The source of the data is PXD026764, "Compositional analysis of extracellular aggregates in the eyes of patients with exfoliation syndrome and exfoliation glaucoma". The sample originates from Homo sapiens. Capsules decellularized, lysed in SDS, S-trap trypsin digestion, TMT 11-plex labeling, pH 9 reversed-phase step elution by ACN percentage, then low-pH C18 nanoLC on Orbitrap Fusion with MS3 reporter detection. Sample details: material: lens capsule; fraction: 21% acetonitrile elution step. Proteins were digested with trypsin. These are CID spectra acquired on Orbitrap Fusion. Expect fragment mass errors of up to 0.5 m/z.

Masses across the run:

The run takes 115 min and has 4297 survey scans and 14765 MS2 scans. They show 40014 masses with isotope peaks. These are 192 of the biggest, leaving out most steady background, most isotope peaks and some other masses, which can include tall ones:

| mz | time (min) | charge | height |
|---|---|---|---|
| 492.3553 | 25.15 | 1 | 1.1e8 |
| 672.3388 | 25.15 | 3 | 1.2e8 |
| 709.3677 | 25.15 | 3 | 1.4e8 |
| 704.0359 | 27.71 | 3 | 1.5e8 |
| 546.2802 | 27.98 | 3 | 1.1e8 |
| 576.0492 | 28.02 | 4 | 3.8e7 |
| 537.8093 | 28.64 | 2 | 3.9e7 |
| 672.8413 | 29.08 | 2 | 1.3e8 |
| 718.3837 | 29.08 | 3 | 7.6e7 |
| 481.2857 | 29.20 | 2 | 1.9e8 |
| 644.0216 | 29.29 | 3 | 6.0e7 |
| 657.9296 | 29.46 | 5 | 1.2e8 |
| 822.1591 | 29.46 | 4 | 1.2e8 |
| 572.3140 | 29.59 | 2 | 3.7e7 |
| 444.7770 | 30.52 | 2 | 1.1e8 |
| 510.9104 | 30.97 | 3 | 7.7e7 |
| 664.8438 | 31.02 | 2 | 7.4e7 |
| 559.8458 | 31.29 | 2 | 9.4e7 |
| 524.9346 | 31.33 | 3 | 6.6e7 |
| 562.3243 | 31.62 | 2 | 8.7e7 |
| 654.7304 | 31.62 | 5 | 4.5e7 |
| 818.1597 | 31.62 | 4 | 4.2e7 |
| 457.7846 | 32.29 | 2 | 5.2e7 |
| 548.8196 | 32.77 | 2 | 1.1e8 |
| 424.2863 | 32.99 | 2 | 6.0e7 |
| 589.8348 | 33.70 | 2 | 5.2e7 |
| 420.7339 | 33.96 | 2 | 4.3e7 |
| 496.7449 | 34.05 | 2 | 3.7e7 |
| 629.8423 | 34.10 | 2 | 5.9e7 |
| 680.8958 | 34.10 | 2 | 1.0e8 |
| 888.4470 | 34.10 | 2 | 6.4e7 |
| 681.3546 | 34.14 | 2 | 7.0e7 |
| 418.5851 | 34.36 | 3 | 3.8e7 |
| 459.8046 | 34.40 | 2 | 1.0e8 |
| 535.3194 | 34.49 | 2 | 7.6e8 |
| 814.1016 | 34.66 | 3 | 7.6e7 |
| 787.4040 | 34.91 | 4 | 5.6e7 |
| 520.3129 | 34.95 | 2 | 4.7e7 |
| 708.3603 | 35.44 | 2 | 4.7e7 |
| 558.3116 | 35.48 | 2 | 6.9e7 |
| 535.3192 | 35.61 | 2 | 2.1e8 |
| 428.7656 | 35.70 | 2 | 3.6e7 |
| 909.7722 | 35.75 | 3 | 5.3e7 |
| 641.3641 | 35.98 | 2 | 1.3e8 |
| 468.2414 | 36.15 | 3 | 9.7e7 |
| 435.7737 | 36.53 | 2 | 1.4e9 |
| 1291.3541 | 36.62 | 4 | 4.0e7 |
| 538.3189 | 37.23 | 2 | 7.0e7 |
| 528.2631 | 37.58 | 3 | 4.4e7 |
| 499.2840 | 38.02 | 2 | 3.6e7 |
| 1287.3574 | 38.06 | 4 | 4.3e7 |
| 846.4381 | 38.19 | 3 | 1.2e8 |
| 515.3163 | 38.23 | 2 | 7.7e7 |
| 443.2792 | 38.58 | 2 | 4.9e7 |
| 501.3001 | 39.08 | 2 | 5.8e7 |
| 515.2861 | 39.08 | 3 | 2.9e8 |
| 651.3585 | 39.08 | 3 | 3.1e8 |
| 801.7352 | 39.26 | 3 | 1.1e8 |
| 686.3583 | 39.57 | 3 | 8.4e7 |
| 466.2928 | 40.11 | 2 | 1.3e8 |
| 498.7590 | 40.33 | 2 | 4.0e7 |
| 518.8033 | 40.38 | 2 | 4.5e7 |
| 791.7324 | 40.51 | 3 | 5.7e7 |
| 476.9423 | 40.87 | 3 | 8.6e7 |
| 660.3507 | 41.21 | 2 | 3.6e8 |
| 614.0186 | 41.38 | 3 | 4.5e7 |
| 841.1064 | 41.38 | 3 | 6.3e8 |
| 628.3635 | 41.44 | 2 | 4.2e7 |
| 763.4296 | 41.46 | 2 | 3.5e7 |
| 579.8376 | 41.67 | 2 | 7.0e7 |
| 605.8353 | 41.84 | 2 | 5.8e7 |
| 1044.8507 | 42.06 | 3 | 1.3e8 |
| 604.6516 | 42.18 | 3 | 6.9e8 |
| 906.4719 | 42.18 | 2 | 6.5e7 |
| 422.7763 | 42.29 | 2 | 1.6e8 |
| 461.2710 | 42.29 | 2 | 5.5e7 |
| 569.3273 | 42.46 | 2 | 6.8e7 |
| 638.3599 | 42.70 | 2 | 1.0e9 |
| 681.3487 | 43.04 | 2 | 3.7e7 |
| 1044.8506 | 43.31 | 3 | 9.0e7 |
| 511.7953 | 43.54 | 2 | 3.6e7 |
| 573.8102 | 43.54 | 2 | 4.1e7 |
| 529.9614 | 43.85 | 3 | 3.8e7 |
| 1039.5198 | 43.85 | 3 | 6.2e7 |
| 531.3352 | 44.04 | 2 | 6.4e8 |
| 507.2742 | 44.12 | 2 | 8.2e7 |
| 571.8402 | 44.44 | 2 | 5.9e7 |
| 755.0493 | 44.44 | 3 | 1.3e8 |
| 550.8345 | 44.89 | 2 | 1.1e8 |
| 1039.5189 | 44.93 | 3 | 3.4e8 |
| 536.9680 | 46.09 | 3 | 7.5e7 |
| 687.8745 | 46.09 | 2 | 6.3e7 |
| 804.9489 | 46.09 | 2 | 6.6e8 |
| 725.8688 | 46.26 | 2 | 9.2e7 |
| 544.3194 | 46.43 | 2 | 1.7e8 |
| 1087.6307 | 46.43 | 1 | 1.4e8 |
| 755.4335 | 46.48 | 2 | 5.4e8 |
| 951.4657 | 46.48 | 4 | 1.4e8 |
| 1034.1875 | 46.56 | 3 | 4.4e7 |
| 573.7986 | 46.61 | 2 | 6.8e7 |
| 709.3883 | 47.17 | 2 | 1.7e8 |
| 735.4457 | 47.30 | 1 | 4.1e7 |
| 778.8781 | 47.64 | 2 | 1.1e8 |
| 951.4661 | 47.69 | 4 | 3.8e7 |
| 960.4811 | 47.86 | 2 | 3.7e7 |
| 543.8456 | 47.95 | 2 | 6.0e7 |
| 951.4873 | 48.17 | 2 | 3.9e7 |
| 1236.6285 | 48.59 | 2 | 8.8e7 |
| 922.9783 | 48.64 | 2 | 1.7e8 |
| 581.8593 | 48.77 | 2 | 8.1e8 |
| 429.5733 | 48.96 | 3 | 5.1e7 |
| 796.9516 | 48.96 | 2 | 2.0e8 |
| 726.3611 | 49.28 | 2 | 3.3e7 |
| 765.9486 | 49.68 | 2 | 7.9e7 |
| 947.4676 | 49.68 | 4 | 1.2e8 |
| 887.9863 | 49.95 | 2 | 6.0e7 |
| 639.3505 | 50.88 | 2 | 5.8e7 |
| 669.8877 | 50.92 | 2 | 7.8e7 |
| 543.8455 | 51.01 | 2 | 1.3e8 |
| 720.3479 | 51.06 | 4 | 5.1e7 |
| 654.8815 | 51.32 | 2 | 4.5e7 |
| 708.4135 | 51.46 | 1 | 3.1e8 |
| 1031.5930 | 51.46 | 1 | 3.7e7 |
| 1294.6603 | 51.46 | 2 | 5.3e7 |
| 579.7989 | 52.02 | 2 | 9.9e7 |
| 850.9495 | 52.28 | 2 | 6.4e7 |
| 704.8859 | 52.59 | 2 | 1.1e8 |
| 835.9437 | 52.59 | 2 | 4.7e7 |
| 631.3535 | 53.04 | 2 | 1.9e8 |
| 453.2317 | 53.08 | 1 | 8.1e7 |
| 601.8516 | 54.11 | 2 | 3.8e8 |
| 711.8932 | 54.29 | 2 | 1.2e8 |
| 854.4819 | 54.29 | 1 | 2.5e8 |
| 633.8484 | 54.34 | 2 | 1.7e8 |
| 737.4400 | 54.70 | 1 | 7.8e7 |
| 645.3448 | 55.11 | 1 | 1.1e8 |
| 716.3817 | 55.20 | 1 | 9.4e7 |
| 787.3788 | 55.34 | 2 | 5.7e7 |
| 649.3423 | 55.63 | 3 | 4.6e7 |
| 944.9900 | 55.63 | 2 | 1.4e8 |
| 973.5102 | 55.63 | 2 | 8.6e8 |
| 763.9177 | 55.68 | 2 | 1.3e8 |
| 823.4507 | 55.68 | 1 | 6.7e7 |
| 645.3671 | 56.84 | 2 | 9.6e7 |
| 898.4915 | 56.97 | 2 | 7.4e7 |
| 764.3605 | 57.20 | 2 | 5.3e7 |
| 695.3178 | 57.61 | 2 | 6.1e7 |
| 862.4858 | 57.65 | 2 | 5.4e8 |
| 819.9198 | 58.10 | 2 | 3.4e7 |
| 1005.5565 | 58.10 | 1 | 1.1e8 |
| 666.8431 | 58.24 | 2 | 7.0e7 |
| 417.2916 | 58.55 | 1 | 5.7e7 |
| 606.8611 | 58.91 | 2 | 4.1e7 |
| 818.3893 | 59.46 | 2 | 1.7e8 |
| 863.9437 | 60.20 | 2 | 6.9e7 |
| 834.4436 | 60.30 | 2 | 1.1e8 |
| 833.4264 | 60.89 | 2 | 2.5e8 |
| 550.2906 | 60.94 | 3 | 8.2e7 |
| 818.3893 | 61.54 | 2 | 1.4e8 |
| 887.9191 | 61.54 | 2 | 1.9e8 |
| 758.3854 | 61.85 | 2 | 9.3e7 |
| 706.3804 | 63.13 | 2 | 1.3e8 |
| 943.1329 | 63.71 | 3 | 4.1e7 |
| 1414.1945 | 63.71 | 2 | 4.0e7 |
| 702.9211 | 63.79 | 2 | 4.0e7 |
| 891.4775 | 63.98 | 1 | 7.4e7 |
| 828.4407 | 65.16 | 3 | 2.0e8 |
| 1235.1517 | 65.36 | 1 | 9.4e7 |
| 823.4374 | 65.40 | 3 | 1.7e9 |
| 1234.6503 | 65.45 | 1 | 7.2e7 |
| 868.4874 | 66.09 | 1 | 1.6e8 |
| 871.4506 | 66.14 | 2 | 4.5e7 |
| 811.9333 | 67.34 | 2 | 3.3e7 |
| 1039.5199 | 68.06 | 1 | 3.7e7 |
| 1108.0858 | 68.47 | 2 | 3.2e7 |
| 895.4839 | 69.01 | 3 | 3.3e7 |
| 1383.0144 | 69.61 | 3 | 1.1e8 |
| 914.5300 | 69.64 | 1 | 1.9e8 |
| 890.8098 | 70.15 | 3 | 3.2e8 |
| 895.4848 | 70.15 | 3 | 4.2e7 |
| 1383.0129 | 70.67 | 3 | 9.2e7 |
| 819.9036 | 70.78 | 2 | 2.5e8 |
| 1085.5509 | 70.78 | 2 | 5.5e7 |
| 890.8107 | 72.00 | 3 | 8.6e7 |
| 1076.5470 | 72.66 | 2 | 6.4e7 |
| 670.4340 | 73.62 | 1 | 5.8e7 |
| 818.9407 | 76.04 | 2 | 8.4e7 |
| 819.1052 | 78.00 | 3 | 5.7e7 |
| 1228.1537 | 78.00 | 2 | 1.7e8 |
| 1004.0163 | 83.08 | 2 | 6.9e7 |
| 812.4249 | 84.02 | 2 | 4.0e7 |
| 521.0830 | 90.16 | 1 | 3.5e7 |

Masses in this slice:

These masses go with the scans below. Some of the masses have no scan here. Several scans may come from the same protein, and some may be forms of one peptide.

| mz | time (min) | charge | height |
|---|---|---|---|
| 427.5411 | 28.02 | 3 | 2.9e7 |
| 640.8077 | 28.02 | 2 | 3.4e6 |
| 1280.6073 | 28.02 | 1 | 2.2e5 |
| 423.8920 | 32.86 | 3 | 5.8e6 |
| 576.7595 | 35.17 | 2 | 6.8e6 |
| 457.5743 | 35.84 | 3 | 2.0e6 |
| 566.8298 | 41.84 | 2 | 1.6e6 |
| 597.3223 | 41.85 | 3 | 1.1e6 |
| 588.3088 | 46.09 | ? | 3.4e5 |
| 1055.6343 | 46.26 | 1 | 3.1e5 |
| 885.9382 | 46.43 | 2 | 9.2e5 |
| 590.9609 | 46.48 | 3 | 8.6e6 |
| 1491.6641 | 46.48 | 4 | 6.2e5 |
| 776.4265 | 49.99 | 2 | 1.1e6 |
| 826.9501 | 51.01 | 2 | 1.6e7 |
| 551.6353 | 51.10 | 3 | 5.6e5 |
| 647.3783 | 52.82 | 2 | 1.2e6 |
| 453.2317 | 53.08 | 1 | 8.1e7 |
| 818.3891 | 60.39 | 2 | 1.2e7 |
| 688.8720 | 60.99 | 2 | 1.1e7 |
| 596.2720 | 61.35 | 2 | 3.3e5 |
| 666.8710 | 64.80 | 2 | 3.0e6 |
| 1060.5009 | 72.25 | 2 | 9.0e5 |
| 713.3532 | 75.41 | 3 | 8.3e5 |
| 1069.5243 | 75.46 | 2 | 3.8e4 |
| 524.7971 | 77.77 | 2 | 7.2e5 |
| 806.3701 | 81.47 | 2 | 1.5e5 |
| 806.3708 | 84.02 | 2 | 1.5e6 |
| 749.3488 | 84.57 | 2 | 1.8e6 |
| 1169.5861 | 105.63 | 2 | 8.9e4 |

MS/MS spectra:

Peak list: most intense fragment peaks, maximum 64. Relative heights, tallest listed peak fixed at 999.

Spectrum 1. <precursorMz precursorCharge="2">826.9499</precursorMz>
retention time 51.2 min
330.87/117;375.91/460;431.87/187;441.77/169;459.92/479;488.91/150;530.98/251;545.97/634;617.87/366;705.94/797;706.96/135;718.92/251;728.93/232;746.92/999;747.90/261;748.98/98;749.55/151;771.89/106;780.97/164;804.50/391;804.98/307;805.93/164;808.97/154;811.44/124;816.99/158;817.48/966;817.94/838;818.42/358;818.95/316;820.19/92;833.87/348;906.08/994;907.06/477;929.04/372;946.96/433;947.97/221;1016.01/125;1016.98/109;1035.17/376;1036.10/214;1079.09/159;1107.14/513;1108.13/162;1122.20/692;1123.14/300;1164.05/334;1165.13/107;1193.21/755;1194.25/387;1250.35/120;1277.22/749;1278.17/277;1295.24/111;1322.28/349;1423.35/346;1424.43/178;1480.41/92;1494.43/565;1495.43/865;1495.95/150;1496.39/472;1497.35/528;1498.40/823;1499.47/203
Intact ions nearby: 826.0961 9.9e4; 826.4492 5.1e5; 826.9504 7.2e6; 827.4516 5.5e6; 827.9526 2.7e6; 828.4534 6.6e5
Peptide matches: {"[+229.1629]-TEASESLC[+57.0215]GLK[+229.1629]": "99%"}
Source protein: Metalloproteinase inhibitor 3 (TIMP3, P35625)
Fragment ions: y1 (375.91), y2 (488.91), y3 (545.97), y4 (705.94), y6 (906.08), y7 (1035.17), y8 (1122.20), y9 (1193.21), y10 (1322.28), b1 (330.87), b2 (459.92), b3 (530.98), b4 (617.87), b5 (746.92), b8 (1107.14), b9 (1164.05), b10 (1277.22), b2-H2O (441.77), b5-H2O (728.93), a2 (431.87), parent-H2O^2 (817.48), y4 isotope (706.96), b5 isotope (747.90), y6 isotope (907.06), y7 isotope (1036.10), b8 isotope (1108.13), y8 isotope (1123.14), b9 isotope (1165.13), y9 isotope (1194.25), b10 isotope (1278.17)

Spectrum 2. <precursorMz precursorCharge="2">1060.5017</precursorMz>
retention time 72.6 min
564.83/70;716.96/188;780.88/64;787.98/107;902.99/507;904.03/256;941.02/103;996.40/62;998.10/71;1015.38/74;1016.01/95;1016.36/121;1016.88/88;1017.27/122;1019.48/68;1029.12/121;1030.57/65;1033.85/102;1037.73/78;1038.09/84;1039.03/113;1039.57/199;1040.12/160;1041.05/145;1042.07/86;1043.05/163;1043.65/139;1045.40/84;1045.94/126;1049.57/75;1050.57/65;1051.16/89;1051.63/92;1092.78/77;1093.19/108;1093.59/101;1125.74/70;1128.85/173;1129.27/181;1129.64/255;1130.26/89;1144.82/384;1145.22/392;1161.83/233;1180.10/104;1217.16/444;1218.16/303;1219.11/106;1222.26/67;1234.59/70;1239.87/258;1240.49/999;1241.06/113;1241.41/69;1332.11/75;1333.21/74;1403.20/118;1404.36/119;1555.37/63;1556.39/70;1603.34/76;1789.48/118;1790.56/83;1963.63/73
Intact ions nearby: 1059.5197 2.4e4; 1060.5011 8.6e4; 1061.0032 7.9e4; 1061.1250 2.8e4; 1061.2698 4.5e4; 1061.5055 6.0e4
Peptide matches: {"[+229.1629]-TWAEADLYC[+57.0215]SEFSVGR": "99%"}
Source protein: C-type lectin domain family 19 member A (CLEC19A, Q6UXS0)
Fragment ions: y5 (564.83), y7 (780.88), y8 (941.02), y10 (1217.16), y11 (1332.11), y12 (1403.20), y14 (1603.34), b4 (716.96), b5 (787.98), b6 (902.99), b7 (1016.36), b11 (1555.37), b7-H2O (998.10), y15 or b13 (1789.48), parent-H2O^2 (1051.16), b6 isotope (904.03), y10 isotope (1218.16), y11 isotope (1333.21), y12 isotope (1404.36), b11 isotope (1556.39)

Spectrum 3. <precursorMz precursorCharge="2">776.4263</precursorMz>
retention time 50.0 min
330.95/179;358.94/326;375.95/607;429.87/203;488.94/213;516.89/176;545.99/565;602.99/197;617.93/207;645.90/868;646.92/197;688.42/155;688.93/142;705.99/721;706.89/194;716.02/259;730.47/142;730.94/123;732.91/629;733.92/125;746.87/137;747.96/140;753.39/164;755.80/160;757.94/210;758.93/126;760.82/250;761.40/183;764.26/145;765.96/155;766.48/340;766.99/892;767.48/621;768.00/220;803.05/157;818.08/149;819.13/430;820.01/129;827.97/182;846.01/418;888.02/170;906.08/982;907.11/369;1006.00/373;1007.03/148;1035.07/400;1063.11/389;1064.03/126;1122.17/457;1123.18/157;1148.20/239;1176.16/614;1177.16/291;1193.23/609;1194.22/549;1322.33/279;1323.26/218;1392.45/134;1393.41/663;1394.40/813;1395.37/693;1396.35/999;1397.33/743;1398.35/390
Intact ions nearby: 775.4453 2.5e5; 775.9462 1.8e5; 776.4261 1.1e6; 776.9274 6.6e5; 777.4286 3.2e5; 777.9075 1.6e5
Compared with scan 1, this peptide measures about 101.05 Da lighter. The peaks in common include that scan's y1, y3, y4, y6, y7, y8 and y9. Shifted by that mass: scan 1's b2 to 358.94 (b1 here), b3 to 429.87 (b2 here), b4 to 516.89 (b3 here), b5 to 645.90 (b4 here), b8 to 1006.00 (b7 here).
Peptide matches: {"[+229.1629]-EASESLC[+57.0215]GLK[+229.1629]": "99%"}
Source protein: Metalloproteinase inhibitor 3 (TIMP3, P35625)
Fragment ions: y1 (375.95), y3 (545.99), y4 (705.99), y5 (819.13), y6 (906.08), y7 (1035.07), y8 (1122.17), y9 (1193.23), b1 (358.94), b2 (429.87), b3 (516.89), b4 (645.90), b5 (732.91), b6 (846.01), b7 (1006.00), b8 (1063.11), b9 (1176.16), y4-NH3 (688.93), b6-H2O (827.97), a1 (330.95), a4 (617.93), a6 (818.08), a9 (1148.20), y2 or a3 (488.94), parent-H2O^2 (766.99), b4 isotope (646.92), y4 isotope (706.89), b5 isotope (733.92), y5 isotope (820.01), y6 isotope (907.11), b7 isotope (1007.03), b8 isotope (1064.03), y8 isotope (1123.18), b9 isotope (1177.16), y9 isotope (1194.22)

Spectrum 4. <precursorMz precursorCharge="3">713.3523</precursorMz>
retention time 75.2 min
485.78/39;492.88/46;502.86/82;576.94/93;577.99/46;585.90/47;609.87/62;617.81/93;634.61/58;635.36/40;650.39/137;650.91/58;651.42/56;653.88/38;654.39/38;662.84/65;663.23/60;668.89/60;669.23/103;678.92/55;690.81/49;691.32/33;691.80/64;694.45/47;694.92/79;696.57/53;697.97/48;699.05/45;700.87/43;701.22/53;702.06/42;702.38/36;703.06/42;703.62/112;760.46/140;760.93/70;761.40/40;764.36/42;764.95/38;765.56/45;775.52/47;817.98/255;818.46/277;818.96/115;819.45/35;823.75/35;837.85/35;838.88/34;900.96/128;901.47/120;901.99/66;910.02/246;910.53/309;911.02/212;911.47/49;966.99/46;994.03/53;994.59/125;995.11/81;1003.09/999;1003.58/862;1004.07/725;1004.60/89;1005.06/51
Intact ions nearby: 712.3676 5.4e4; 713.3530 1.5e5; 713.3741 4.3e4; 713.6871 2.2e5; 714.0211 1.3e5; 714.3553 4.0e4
Peptide matches: {"RVHLAPPLTWEGYDPSWN": "98%"}
Source protein: Alpha-1,3-mannosyl-glycoprotein 2-beta-N-acetylglucosaminyltransferase (MGAT1, P26572)
Fragment ions: y4 (502.86), y5 (617.81), y8 (966.99), b11^2 (650.39), b13^2 (760.46), b14^2 (818.46), b16^2 (910.53), b17^2 (1003.09), b17^3 (669.23), b5 or b10-H2O^2 (576.94)

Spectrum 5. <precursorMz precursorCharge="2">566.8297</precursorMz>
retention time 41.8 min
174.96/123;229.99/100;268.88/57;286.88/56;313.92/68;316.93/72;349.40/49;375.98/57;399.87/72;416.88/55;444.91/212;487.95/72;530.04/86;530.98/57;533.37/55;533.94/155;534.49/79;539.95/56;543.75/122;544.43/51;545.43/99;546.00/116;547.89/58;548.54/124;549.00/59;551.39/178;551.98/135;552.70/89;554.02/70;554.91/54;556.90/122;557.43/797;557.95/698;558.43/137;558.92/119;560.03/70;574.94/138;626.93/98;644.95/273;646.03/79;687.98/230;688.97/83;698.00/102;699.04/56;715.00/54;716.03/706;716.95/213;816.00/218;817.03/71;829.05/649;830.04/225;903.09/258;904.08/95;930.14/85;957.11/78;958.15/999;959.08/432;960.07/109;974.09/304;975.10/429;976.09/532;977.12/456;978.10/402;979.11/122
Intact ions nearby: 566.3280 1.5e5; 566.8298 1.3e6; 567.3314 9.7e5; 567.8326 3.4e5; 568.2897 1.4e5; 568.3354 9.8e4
Peptide matches: {"[+229.1629]-SQLSALER": "99%"}
Source protein: Angiopoietin-related protein 4 (ANGPTL4, Q9BY76)
Fragment ions: y1 (174.96), y4 (487.95), y5 (574.94), y6 (687.98), y7 (816.00), b1 (316.93), b2 (444.91), b4 (644.95), b5 (716.03), b6 (829.05), b7 (958.15), y2-NH3 (286.88), y5-H2O (556.90), b3-H2O (539.95), b4-H2O (626.93), b5-H2O (698.00), a3 (530.04), parent-H2O^2 (557.43), b4 isotope (646.03), y6 isotope (688.97), b5 isotope (716.95), y7 isotope (817.03), b6 isotope (830.04), b7 isotope (959.08)

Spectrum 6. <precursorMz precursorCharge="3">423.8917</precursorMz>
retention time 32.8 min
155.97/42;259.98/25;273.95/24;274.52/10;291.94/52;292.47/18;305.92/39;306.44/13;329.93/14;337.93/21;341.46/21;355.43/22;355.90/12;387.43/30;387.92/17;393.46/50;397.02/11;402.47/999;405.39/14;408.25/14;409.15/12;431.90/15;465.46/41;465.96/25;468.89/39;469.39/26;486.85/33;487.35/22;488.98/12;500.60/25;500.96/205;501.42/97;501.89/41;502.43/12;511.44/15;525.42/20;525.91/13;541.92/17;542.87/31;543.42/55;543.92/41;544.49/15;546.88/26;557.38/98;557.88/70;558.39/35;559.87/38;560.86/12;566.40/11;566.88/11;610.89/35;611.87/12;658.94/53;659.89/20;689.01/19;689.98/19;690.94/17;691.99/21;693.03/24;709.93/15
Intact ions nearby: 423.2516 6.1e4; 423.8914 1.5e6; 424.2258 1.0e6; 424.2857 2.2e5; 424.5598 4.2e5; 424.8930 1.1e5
Peptide matches: {"[+229.1629]-M[+15.9949]PHVQYIH": "25%", "[+229.1629]-MP[+15.9949]HVQYIH": "5%"}
Localization is not certain.
Source protein: Metalloproteinase inhibitor 3 (TIMP3, P35625), if the peptide is right
Fragment ions for the first candidate: y4 (559.87), y5 (658.94), b3 (610.89), b4^2 (355.43), b6^2 (500.96), b7^2 (557.38), y4 isotope (560.86), b3 isotope (611.87), y5 isotope (659.89)

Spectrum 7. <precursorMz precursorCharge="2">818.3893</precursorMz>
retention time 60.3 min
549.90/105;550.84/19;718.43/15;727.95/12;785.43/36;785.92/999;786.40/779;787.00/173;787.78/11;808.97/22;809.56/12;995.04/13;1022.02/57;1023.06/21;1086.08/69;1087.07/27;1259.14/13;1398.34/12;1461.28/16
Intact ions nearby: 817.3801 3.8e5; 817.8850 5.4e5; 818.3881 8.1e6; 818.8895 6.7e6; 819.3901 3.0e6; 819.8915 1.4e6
Peptide matches: {"[+229.1629]-M[+15.9949]YTGLC[+57.0215]N[+0.9840]FVER": "60%"}
Source protein: Metalloproteinase inhibitor 3 (TIMP3, P35625), if the peptide is right
Fragment ions: y4 (549.90), b7 (1086.08), b10 (1461.28), parent-H2O^2 (808.97), y4 isotope (550.84), b7 isotope (1087.07)

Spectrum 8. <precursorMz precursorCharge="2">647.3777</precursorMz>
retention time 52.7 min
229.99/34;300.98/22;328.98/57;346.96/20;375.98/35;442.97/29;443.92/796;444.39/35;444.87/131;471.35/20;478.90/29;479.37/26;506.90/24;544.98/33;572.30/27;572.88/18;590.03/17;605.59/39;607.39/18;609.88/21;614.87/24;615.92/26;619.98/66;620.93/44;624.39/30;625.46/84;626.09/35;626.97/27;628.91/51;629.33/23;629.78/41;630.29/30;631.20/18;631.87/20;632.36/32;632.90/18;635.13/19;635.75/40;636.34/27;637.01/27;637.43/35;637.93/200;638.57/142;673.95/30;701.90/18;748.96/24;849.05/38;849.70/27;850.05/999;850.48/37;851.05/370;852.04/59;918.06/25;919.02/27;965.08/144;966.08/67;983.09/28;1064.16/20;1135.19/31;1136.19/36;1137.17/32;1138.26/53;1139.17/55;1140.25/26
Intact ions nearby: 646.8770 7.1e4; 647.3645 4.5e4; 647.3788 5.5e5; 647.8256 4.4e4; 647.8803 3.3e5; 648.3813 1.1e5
Peptide matches: {"[+229.1629]-VN[+0.9840]TELMK[+229.1629]": "55%"}
Source protein: Tripeptidyl-peptidase 1 (TPP1, O14773), if the peptide is right
Fragment ions: y1 (375.98), y2 (506.90), y3 (619.98), y5 (850.05), y6 (965.08), b1 (328.98), b2 (443.92), b3 (544.98), b4 (673.95), b6 (918.06), a1 (300.98), parent-H2O^2 (637.93), y6 isotope (966.08)

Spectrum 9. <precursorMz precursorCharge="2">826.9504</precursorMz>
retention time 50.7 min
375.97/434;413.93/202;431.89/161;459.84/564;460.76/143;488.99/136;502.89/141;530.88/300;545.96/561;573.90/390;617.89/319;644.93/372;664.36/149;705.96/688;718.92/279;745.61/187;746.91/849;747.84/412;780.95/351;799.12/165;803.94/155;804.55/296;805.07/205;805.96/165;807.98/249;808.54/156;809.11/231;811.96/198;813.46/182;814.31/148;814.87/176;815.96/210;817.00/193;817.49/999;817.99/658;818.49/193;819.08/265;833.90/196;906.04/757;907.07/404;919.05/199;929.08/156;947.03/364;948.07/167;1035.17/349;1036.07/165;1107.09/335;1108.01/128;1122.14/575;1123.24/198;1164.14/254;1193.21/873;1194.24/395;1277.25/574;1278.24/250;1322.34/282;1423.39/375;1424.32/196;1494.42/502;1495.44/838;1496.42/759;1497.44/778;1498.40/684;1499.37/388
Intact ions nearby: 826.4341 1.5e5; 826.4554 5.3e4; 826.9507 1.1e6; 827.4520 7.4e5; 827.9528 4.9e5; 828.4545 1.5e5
The same precursor as scan 1. Shared peaks include that scan's y2, y3, y4, y6, y7, y8, y9 and y10.
Peptide matches: {"[+229.1629]-TEASESLC[+57.0215]GLK[+229.1629]": "99%"}
Source protein: Metalloproteinase inhibitor 3 (TIMP3, P35625)
Fragment ions: y1 (375.97), y2 (488.99), y3 (545.96), y4 (705.96), y6 (906.04), y7 (1035.17), y8 (1122.14), y9 (1193.21), y10 (1322.34), b2 (459.84), b3 (530.88), b4 (617.89), b5 (746.91), b7 (947.03), b8 (1107.09), b9 (1164.14), b10 (1277.25), b6-H2O (815.96), b7-H2O (929.08), a2 (431.89), a3 (502.89), parent-H2O^2 (817.49), b2 isotope (460.76), b5 isotope (747.84), y6 isotope (907.07), b7 isotope (948.07), y7 isotope (1036.07), b8 isotope (1108.01), y8 isotope (1123.24), y9 isotope (1194.24), b10 isotope (1278.24)

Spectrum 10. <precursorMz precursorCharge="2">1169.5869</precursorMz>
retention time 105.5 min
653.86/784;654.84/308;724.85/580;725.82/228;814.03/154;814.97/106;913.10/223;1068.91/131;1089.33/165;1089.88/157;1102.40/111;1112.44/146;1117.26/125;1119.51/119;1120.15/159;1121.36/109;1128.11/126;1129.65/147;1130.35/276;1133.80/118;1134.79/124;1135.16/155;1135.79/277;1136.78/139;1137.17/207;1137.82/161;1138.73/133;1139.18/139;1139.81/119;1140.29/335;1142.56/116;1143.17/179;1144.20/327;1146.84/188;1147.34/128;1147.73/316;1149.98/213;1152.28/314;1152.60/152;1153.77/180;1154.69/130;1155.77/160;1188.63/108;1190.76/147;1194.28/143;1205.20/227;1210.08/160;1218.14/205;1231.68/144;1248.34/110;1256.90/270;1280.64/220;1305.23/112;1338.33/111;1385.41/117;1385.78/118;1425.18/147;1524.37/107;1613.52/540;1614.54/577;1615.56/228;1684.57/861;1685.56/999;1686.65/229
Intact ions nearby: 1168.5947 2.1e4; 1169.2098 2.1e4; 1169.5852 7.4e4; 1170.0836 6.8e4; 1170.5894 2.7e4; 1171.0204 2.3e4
Peptide matches: no reliable match

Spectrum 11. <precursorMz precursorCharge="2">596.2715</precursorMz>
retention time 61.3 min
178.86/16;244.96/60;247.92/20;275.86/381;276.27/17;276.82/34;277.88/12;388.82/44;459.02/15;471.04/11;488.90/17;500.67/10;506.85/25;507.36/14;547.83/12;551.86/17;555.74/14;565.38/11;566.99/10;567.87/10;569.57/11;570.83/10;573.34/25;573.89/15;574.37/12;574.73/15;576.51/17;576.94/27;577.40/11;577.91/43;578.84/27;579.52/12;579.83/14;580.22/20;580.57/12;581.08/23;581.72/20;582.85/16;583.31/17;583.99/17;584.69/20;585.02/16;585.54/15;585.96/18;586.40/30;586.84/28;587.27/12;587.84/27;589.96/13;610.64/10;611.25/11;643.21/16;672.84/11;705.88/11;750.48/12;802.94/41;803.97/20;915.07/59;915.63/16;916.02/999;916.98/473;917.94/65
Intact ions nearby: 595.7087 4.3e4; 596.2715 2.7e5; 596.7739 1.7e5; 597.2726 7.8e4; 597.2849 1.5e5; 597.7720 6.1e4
Peptide matches: {"[+229.1629]-SC[+57.0215]YYLPC[+57.0215]": "75%"}
Source protein: Metalloproteinase inhibitor 3 (TIMP3, P35625), if the peptide is right
Fragment ions: y2 (275.86), y3 (388.82), b4 (802.94), b5 (916.02), b4 isotope (803.97), b5 isotope (916.98)

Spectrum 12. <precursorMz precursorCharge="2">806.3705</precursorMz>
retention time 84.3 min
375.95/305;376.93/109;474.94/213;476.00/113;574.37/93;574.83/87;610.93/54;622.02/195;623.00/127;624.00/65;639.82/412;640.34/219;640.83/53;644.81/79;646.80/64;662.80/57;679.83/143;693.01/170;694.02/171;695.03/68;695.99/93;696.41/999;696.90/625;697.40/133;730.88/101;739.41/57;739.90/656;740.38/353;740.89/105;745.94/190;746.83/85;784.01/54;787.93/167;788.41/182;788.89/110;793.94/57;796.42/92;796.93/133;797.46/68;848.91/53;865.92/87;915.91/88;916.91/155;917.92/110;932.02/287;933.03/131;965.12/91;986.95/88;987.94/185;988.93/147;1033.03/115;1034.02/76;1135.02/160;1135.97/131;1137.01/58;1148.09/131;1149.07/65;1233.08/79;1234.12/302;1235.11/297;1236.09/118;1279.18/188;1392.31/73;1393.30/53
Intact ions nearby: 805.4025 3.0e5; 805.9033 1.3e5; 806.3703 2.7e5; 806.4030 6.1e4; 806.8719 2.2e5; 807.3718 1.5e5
Peptide matches: {"[+229.1629]-NEC[+57.0215]LWTDMLSN": "80%"}
Source protein: Metalloproteinase inhibitor 3 (TIMP3, P35625), if the peptide is right
Fragment ions: y6 (679.83), y7 (865.92), b4 (745.94), b5 (932.02), b6 (1033.03), b7 (1148.09), b8 (1279.18), b9 (1392.31), y6-NH3 (662.80), y7-NH3 (848.91), parent-H2O^2 (796.93), b4 isotope (746.83), b5 isotope (933.03), b6 isotope (1034.02), b7 isotope (1149.07), b9 isotope (1393.30)

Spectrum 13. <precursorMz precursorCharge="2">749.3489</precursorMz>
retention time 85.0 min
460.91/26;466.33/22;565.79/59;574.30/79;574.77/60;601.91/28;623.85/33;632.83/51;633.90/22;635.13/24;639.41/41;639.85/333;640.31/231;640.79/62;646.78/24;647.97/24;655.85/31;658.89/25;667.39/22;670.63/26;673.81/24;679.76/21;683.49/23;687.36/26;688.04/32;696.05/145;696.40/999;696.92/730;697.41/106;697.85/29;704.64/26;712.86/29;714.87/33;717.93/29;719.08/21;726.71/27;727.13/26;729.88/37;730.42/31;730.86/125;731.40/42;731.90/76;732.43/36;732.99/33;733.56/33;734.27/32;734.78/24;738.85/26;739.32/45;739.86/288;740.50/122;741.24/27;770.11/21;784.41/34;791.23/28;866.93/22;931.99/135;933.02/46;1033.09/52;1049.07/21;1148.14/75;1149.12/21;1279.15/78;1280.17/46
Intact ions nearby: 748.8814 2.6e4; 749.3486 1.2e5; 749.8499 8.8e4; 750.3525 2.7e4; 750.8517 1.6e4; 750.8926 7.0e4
Peptide matches: {"[+229.1629]-NEC[+57.0215]LWTDMLS": "70%"}
Source protein: Metalloproteinase inhibitor 3 (TIMP3, P35625), if the peptide is right
Fragment ions: y5 (565.79), b3 (632.83), b5 (931.99), b6 (1033.09), b7 (1148.14), b8 (1279.15), a4 (717.93), parent-H2O^2 (739.86), b3 isotope (633.90), b5 isotope (933.02), b7 isotope (1149.12), b8 isotope (1280.17)

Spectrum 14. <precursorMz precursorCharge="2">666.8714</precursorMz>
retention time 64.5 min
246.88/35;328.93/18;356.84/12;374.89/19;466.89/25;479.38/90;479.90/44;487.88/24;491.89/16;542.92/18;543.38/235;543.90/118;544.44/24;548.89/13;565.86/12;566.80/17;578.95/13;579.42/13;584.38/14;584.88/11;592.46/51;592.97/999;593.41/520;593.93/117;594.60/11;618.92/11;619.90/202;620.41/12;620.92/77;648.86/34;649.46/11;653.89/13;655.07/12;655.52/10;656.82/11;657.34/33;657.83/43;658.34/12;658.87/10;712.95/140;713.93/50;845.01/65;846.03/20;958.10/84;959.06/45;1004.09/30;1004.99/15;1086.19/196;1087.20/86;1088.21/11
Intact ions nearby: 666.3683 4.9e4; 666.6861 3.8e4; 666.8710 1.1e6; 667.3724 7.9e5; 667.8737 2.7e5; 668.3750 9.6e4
Peptide matches: {"[+229.1629]-VYGAPQLQVE": "80%"}
Source protein: Alpha-1,3-mannosyl-glycoprotein 2-beta-N-acetylglucosaminyltransferase (MGAT1, P26572), if the peptide is right
Fragment ions: y2 (246.88), y4 (487.88), y6 (712.95), y9 (1004.09), b4 (619.90), b6 (845.01), b7 (958.10), b8 (1086.19), y6 isotope (713.93), b6 isotope (846.03), b7 isotope (959.06), y9 isotope (1004.99), b8 isotope (1087.20)

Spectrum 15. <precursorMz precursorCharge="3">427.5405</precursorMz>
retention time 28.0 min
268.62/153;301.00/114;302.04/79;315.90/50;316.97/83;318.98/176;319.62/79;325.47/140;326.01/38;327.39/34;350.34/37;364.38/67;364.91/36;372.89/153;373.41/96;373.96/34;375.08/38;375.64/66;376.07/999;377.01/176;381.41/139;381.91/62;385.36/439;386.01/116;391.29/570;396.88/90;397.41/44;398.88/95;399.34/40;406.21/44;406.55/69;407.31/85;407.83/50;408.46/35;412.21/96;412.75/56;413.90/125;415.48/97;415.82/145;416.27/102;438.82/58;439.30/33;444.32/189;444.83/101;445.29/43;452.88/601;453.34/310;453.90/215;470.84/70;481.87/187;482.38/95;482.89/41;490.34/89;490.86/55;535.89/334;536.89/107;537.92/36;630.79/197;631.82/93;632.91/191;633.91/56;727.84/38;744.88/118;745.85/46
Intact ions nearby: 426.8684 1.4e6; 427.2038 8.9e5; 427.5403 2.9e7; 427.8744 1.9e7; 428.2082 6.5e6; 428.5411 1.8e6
Peptide matches: {"YHLGC[+57.0215]NC[+57.0215]K[+229.1629]": "90%"}
Source protein: Metalloproteinase inhibitor 3 (TIMP3, P35625)
Fragment ions: y1 (376.07), y2 (535.89), y3^2 (325.47), y6^2 (490.34), b2 (301.00), b3 (413.90), b4 (470.84), b5 (630.79), b5^2 (315.90), b6 (744.88), b7^2 (452.88), a3 (386.01), b6^2 or y7^3 (372.89), y1 isotope (377.01), y2 isotope (536.89), b5 isotope (631.82), b6 isotope (745.85)

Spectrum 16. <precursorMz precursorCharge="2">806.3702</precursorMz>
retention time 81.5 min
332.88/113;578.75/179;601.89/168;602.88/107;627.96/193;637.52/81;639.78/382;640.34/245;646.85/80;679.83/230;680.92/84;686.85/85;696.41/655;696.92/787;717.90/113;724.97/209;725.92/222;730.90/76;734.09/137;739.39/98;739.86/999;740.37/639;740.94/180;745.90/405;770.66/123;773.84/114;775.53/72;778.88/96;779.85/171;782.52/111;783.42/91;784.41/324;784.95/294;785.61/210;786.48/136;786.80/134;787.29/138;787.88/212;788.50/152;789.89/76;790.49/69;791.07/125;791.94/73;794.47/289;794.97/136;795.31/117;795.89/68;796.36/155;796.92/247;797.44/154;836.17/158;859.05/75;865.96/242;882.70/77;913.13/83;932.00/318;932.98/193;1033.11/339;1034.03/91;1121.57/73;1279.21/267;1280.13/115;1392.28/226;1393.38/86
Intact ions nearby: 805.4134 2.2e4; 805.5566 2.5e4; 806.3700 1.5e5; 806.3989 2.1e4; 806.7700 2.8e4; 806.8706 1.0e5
Peptide matches: {"[+229.1629]-NEC[+57.0215]LWTDMLSN": "98%"}
Source protein: Metalloproteinase inhibitor 3 (TIMP3, P35625)
Fragment ions: y3 (332.88), y5 (578.75), y6 (679.83), y7 (865.96), b4 (745.90), b5 (932.00), b6 (1033.11), b8 (1279.21), b9 (1392.28), a4 (717.90), parent-H2O^2 (796.92), y6 isotope (680.92), b5 isotope (932.98), b6 isotope (1034.03), b8 isotope (1280.13), b9 isotope (1393.38)

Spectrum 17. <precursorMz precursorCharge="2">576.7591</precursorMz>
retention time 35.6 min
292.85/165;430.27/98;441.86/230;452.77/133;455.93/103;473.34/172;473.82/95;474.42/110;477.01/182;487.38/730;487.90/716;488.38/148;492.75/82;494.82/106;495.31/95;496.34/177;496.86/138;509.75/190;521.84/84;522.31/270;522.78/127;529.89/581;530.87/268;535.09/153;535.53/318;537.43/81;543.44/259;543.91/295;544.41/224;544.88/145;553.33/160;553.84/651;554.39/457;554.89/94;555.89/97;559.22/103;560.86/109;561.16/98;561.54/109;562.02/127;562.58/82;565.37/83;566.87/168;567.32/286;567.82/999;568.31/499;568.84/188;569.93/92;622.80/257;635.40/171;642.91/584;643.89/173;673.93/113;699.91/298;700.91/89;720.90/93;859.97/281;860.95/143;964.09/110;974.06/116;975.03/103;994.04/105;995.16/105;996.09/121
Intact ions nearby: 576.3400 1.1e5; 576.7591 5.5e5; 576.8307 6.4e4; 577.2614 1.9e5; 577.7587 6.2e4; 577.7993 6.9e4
Peptide matches: {"[+229.1629]-YHLGC[+57.0215]NC[+57.0215]": "85%"}
Source protein: Metalloproteinase inhibitor 3 (TIMP3, P35625)
Fragment ions: y2 (292.85), y3 (452.77), y4 (509.75), y5 (622.80), b2 (529.89), b3 (642.91), b4 (699.91), b5 (859.97), b6 (974.06), b6^2 (487.38), parent-H2O^2 (567.82), parent-NH3^2 (568.31), b2 isotope (530.87), b3 isotope (643.89), b4 isotope (700.91), b5 isotope (860.95)

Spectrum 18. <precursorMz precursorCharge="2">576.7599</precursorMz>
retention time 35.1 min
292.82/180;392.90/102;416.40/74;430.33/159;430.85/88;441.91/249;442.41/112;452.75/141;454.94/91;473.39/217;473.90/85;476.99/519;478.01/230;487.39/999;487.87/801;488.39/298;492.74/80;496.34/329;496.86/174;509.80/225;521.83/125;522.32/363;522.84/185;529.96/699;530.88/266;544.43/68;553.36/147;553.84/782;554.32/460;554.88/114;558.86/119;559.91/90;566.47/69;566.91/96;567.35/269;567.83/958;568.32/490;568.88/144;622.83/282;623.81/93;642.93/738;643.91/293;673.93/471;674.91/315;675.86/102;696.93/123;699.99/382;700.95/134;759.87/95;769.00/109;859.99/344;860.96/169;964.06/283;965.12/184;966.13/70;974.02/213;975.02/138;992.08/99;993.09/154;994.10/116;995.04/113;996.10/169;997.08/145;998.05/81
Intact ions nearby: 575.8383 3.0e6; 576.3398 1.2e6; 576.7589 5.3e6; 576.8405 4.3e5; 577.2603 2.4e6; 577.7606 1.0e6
Same precursor as scan 17. The peaks in common include that scan's b4, b5, b6, b6^2, y2, y3, y4 and y5.
Peptide matches: {"[+229.1629]-YHLGC[+57.0215]NC[+57.0215]": "90%"}
Source protein: Metalloproteinase inhibitor 3 (TIMP3, P35625)
Fragment ions: y2 (292.82), y3 (452.75), y4 (509.80), y5 (622.83), y6 (759.87), b1 (392.90), b2 (529.96), b3 (642.93), b4 (699.99), b5 (859.99), b6 (974.02), b6^2 (487.39), y4-NH3 (492.74), parent-H2O^2 (567.83), b2 isotope (530.88), y5 isotope (623.81), b3 isotope (643.91), b4 isotope (700.95), b5 isotope (860.96), b6 isotope (975.02)

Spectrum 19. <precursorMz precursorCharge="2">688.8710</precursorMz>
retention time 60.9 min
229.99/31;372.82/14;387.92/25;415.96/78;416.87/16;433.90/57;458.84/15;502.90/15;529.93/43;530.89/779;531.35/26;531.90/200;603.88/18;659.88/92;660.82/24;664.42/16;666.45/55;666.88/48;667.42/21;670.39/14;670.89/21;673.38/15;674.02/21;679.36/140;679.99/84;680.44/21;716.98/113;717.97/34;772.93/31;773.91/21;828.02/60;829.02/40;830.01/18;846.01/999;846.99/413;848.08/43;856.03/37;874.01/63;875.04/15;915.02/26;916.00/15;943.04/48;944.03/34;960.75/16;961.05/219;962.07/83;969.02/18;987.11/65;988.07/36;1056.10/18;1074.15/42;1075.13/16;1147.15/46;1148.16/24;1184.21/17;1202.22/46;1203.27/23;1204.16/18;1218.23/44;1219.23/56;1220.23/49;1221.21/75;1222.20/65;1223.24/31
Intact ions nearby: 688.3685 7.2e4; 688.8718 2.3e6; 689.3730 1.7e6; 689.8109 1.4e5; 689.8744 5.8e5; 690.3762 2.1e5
Peptide matches: {"[+229.1629]-WDQ[+0.9840]LTLSQR": "98%"}
Source protein: Metalloproteinase inhibitor 3 (TIMP3, P35625)
Fragment ions: y6 (716.98), y7 (846.01), y8 (961.05), b1 (415.96), b2 (530.89), b3 (659.88), b4 (772.93), b5 (874.01), b6 (987.11), b7 (1074.15), b8 (1202.22), y7-H2O (828.02), y8-H2O (943.04), b5-H2O (856.03), a1 (387.92), b1 isotope (416.87), b3 isotope (660.82), y6 isotope (717.97), y7 isotope (846.99), b5 isotope (875.04), y8 isotope (962.07), b6 isotope (988.07), b7 isotope (1075.13), b8 isotope (1203.27)

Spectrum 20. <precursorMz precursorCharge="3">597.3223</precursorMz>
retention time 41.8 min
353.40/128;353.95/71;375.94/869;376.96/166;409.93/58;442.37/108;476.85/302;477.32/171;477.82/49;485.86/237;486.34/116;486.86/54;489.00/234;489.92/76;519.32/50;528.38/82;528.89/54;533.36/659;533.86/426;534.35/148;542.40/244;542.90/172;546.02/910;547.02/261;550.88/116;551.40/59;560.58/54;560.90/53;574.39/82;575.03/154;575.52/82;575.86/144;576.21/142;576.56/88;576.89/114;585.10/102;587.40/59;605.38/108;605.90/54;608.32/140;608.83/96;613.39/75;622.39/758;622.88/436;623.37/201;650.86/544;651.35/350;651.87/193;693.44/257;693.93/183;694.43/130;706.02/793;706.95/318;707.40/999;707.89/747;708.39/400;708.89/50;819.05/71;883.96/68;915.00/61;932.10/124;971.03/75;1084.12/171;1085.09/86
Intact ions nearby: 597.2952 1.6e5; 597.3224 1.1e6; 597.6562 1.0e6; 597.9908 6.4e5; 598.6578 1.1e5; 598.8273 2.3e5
Relative to scan 9, the neutral mass is about 137.06 Da heavier. The peaks in common include scan 9's y1, y2, y3 and y4. Shifted by that mass: scan 9's b5 to 883.96 (b6 here), b7 to 1084.12 (b8 here).
Peptide matches: {"[+229.1629]-HTEASESLC[+57.0215]GLK[+229.1629]": "98%"}
Source protein: Metalloproteinase inhibitor 3 (TIMP3, P35625)
Fragment ions: y1 (375.94), y2 (489.00), y3 (546.02), y4 (706.02), y4^2 (353.40), y5 (819.05), y5^2 (409.93), b6 (883.96), b6^2 (442.37), b7 (971.03), b7^2 (485.86), b8 (1084.12), b8^2 (542.40), b9^2 (622.39), b10^2 (650.86), b11^2 (707.40), y1 isotope (376.96), y2 isotope (489.92), y3 isotope (547.02), y4 isotope (706.95), b8 isotope (1085.09)

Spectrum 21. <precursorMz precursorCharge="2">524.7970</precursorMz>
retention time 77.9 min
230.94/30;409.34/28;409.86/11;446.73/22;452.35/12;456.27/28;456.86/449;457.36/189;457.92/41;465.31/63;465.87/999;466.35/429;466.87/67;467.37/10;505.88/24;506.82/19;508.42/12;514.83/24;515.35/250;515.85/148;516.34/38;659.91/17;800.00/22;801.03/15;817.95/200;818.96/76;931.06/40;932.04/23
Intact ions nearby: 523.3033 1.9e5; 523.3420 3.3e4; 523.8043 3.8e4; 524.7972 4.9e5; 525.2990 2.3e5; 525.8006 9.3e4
Peptide matches: {"[+229.1629]-EGPFGTLV": "60%"}
Source protein: Metalloproteinase inhibitor 3 (TIMP3, P35625), if the peptide is right
Fragment ions: y2 (230.94), b4 (659.91), b6 (817.95), b7 (931.06), b6-H2O (800.00), parent-H2O^2 (515.35), b6 isotope (818.96), b7 isotope (932.04)

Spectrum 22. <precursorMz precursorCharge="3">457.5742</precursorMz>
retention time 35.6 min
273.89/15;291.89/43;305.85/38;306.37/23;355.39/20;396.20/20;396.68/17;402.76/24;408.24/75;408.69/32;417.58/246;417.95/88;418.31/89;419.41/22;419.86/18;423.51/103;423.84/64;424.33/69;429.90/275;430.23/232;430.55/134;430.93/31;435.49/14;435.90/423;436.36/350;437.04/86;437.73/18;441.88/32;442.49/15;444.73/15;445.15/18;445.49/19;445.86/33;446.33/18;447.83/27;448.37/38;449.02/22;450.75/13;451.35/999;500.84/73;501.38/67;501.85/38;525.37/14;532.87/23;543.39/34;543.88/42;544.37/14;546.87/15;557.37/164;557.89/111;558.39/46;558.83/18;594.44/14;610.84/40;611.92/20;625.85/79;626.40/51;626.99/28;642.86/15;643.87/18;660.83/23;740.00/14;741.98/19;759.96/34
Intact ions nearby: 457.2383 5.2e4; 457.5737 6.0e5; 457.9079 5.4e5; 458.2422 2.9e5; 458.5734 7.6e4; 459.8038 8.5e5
Peptide matches: {"[+229.1629]-M[+15.9949]PHVQYIHT": "80%", "[+229.1629]-MP[+15.9949]HVQYIHT": "15%"}
Localization is not certain.
Source protein: Metalloproteinase inhibitor 3 (TIMP3, P35625)
Fragment ions for the first candidate: b6^2 (501.38), b7^2 (557.89), b8^2 (626.40), b8^3 (418.31)

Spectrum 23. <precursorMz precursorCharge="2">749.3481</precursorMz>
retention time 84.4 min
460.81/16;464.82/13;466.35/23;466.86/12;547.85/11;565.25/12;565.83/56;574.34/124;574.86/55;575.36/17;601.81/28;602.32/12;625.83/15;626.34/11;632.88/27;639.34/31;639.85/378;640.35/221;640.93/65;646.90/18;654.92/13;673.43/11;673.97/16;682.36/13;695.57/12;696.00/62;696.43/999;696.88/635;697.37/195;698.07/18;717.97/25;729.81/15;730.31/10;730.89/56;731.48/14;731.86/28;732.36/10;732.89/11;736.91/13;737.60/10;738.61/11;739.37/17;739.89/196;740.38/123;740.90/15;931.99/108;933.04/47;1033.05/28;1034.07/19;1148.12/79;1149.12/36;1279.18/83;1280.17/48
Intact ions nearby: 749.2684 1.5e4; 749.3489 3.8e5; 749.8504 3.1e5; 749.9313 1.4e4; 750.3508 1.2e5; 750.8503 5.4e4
Relative to scan 16, this peptide measures about 114.04 Da lighter. Shared peaks include scan 16's b5, b6 and b8. Moved by the same mass: scan 16's y6 to 565.83 (y5 here).
Peptide matches: {"[+229.1629]-NEC[+57.0215]LWTDMLS": "65%"}
Source protein: Metalloproteinase inhibitor 3 (TIMP3, P35625), if the peptide is right
Fragment ions: y5 (565.83), b3 (632.88), b5 (931.99), b6 (1033.05), b7 (1148.12), b8 (1279.18), a4 (717.97), parent-H2O^2 (739.89), b5 isotope (933.04), b6 isotope (1034.07), b7 isotope (1149.12), b8 isotope (1280.17)

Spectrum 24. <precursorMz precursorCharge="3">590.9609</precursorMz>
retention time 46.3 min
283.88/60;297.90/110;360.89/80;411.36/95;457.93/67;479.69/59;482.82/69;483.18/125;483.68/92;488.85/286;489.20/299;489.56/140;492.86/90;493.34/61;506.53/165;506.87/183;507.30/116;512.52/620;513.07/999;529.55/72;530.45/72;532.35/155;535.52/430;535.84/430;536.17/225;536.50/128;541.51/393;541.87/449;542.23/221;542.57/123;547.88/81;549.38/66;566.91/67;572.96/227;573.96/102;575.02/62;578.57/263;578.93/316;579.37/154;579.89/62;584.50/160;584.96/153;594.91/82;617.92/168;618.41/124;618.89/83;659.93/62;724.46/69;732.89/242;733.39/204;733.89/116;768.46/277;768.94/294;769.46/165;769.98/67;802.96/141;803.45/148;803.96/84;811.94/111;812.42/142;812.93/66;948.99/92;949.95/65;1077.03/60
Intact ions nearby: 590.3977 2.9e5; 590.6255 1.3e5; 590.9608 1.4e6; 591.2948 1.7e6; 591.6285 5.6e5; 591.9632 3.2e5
Peptide matches: {"[+229.1629]-MPHVQYIHTEASE": "99%"}
Source protein: Metalloproteinase inhibitor 3 (TIMP3, P35625)
Fragment ions: y5 (536.17), b6^2 (493.34), b8^2 (618.41), b10^2 (733.39), b10^3 (489.56), b11^2 (768.94), b11^3 (513.07), b12^2 (812.42), b12^3 (542.23), b9-H2O^2 (659.93), b10-H2O^2 (724.46), b12-H2O^2 (803.45), parent-H2O^3 (584.96)

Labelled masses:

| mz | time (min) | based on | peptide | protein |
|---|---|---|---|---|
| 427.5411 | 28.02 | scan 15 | YHLGC[+57.0215]NC[+57.0215]K[+229.1629] | TIMP3 |
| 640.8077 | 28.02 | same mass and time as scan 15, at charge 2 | YHLGC[+57.0215]NC[+57.0215]K[+229.1629] | TIMP3 |
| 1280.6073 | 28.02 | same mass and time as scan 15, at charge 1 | YHLGC[+57.0215]NC[+57.0215]K[+229.1629] | TIMP3 |
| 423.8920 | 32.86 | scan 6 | [+229.1629]-M[+15.9949]PHVQYIH (only a guess) | TIMP3, if the peptide is right |
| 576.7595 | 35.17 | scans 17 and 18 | [+229.1629]-YHLGC[+57.0215]NC[+57.0215] | TIMP3 |
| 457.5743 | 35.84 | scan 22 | [+229.1629]-M[+15.9949]PHVQYIHT (site uncertain) | TIMP3 |
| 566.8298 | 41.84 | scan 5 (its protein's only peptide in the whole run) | [+229.1629]-SQLSALER | ANGPTL4 (rests on one peptide) |
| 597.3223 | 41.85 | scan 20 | [+229.1629]-HTEASESLC[+57.0215]GLK[+229.1629] | TIMP3 |
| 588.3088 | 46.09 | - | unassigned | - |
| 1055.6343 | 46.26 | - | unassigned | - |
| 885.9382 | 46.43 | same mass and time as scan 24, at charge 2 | [+229.1629]-MPHVQYIHTEASE | TIMP3 |
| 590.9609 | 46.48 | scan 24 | [+229.1629]-MPHVQYIHTEASE | TIMP3 |
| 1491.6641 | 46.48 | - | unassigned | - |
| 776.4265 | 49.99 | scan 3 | [+229.1629]-EASESLC[+57.0215]GLK[+229.1629] | TIMP3 |
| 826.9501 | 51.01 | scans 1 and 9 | [+229.1629]-TEASESLC[+57.0215]GLK[+229.1629] | TIMP3 |
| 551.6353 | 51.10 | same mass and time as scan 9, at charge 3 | [+229.1629]-TEASESLC[+57.0215]GLK[+229.1629] | TIMP3 |
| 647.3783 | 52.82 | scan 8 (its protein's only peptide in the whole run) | [+229.1629]-VN[+0.9840]TELMK[+229.1629] (uncertain) | TPP1, if the peptide is right (rests on one peptide) |
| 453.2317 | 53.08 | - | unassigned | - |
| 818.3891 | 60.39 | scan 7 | [+229.1629]-M[+15.9949]YTGLC[+57.0215]N[+0.9840]FVER (uncertain) | TIMP3, if the peptide is right |
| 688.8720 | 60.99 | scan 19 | [+229.1629]-WDQ[+0.9840]LTLSQR | TIMP3 |
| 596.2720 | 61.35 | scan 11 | [+229.1629]-SC[+57.0215]YYLPC[+57.0215] (uncertain) | TIMP3, if the peptide is right |
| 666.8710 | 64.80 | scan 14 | [+229.1629]-VYGAPQLQVE (uncertain) | MGAT1, if the peptide is right |
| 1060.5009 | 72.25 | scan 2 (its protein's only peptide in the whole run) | [+229.1629]-TWAEADLYC[+57.0215]SEFSVGR | CLEC19A (rests on one peptide) |
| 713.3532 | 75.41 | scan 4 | RVHLAPPLTWEGYDPSWN | MGAT1 |
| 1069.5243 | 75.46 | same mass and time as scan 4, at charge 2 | RVHLAPPLTWEGYDPSWN | MGAT1 |
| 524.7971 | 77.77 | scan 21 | [+229.1629]-EGPFGTLV (uncertain) | TIMP3, if the peptide is right |
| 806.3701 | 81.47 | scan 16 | [+229.1629]-NEC[+57.0215]LWTDMLSN | TIMP3 |
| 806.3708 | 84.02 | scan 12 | [+229.1629]-NEC[+57.0215]LWTDMLSN (uncertain) | TIMP3, if the peptide is right |
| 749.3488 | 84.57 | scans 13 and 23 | [+229.1629]-NEC[+57.0215]LWTDMLS (uncertain) | TIMP3, if the peptide is right |
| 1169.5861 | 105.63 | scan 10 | unassigned | - |

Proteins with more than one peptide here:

- Scans 1, 3, 9, 15, 16, 17, 18, 19, 20, 22 and 24: 9 peptides of Metalloproteinase inhibitor 3 (TIMP3, P35625). These scans cover residues 76-94, 124-132, 139-146 and 161-171 of its 211 residues. Scans 6, 7, 11, 12, 13, 21 and 23 may belong here too.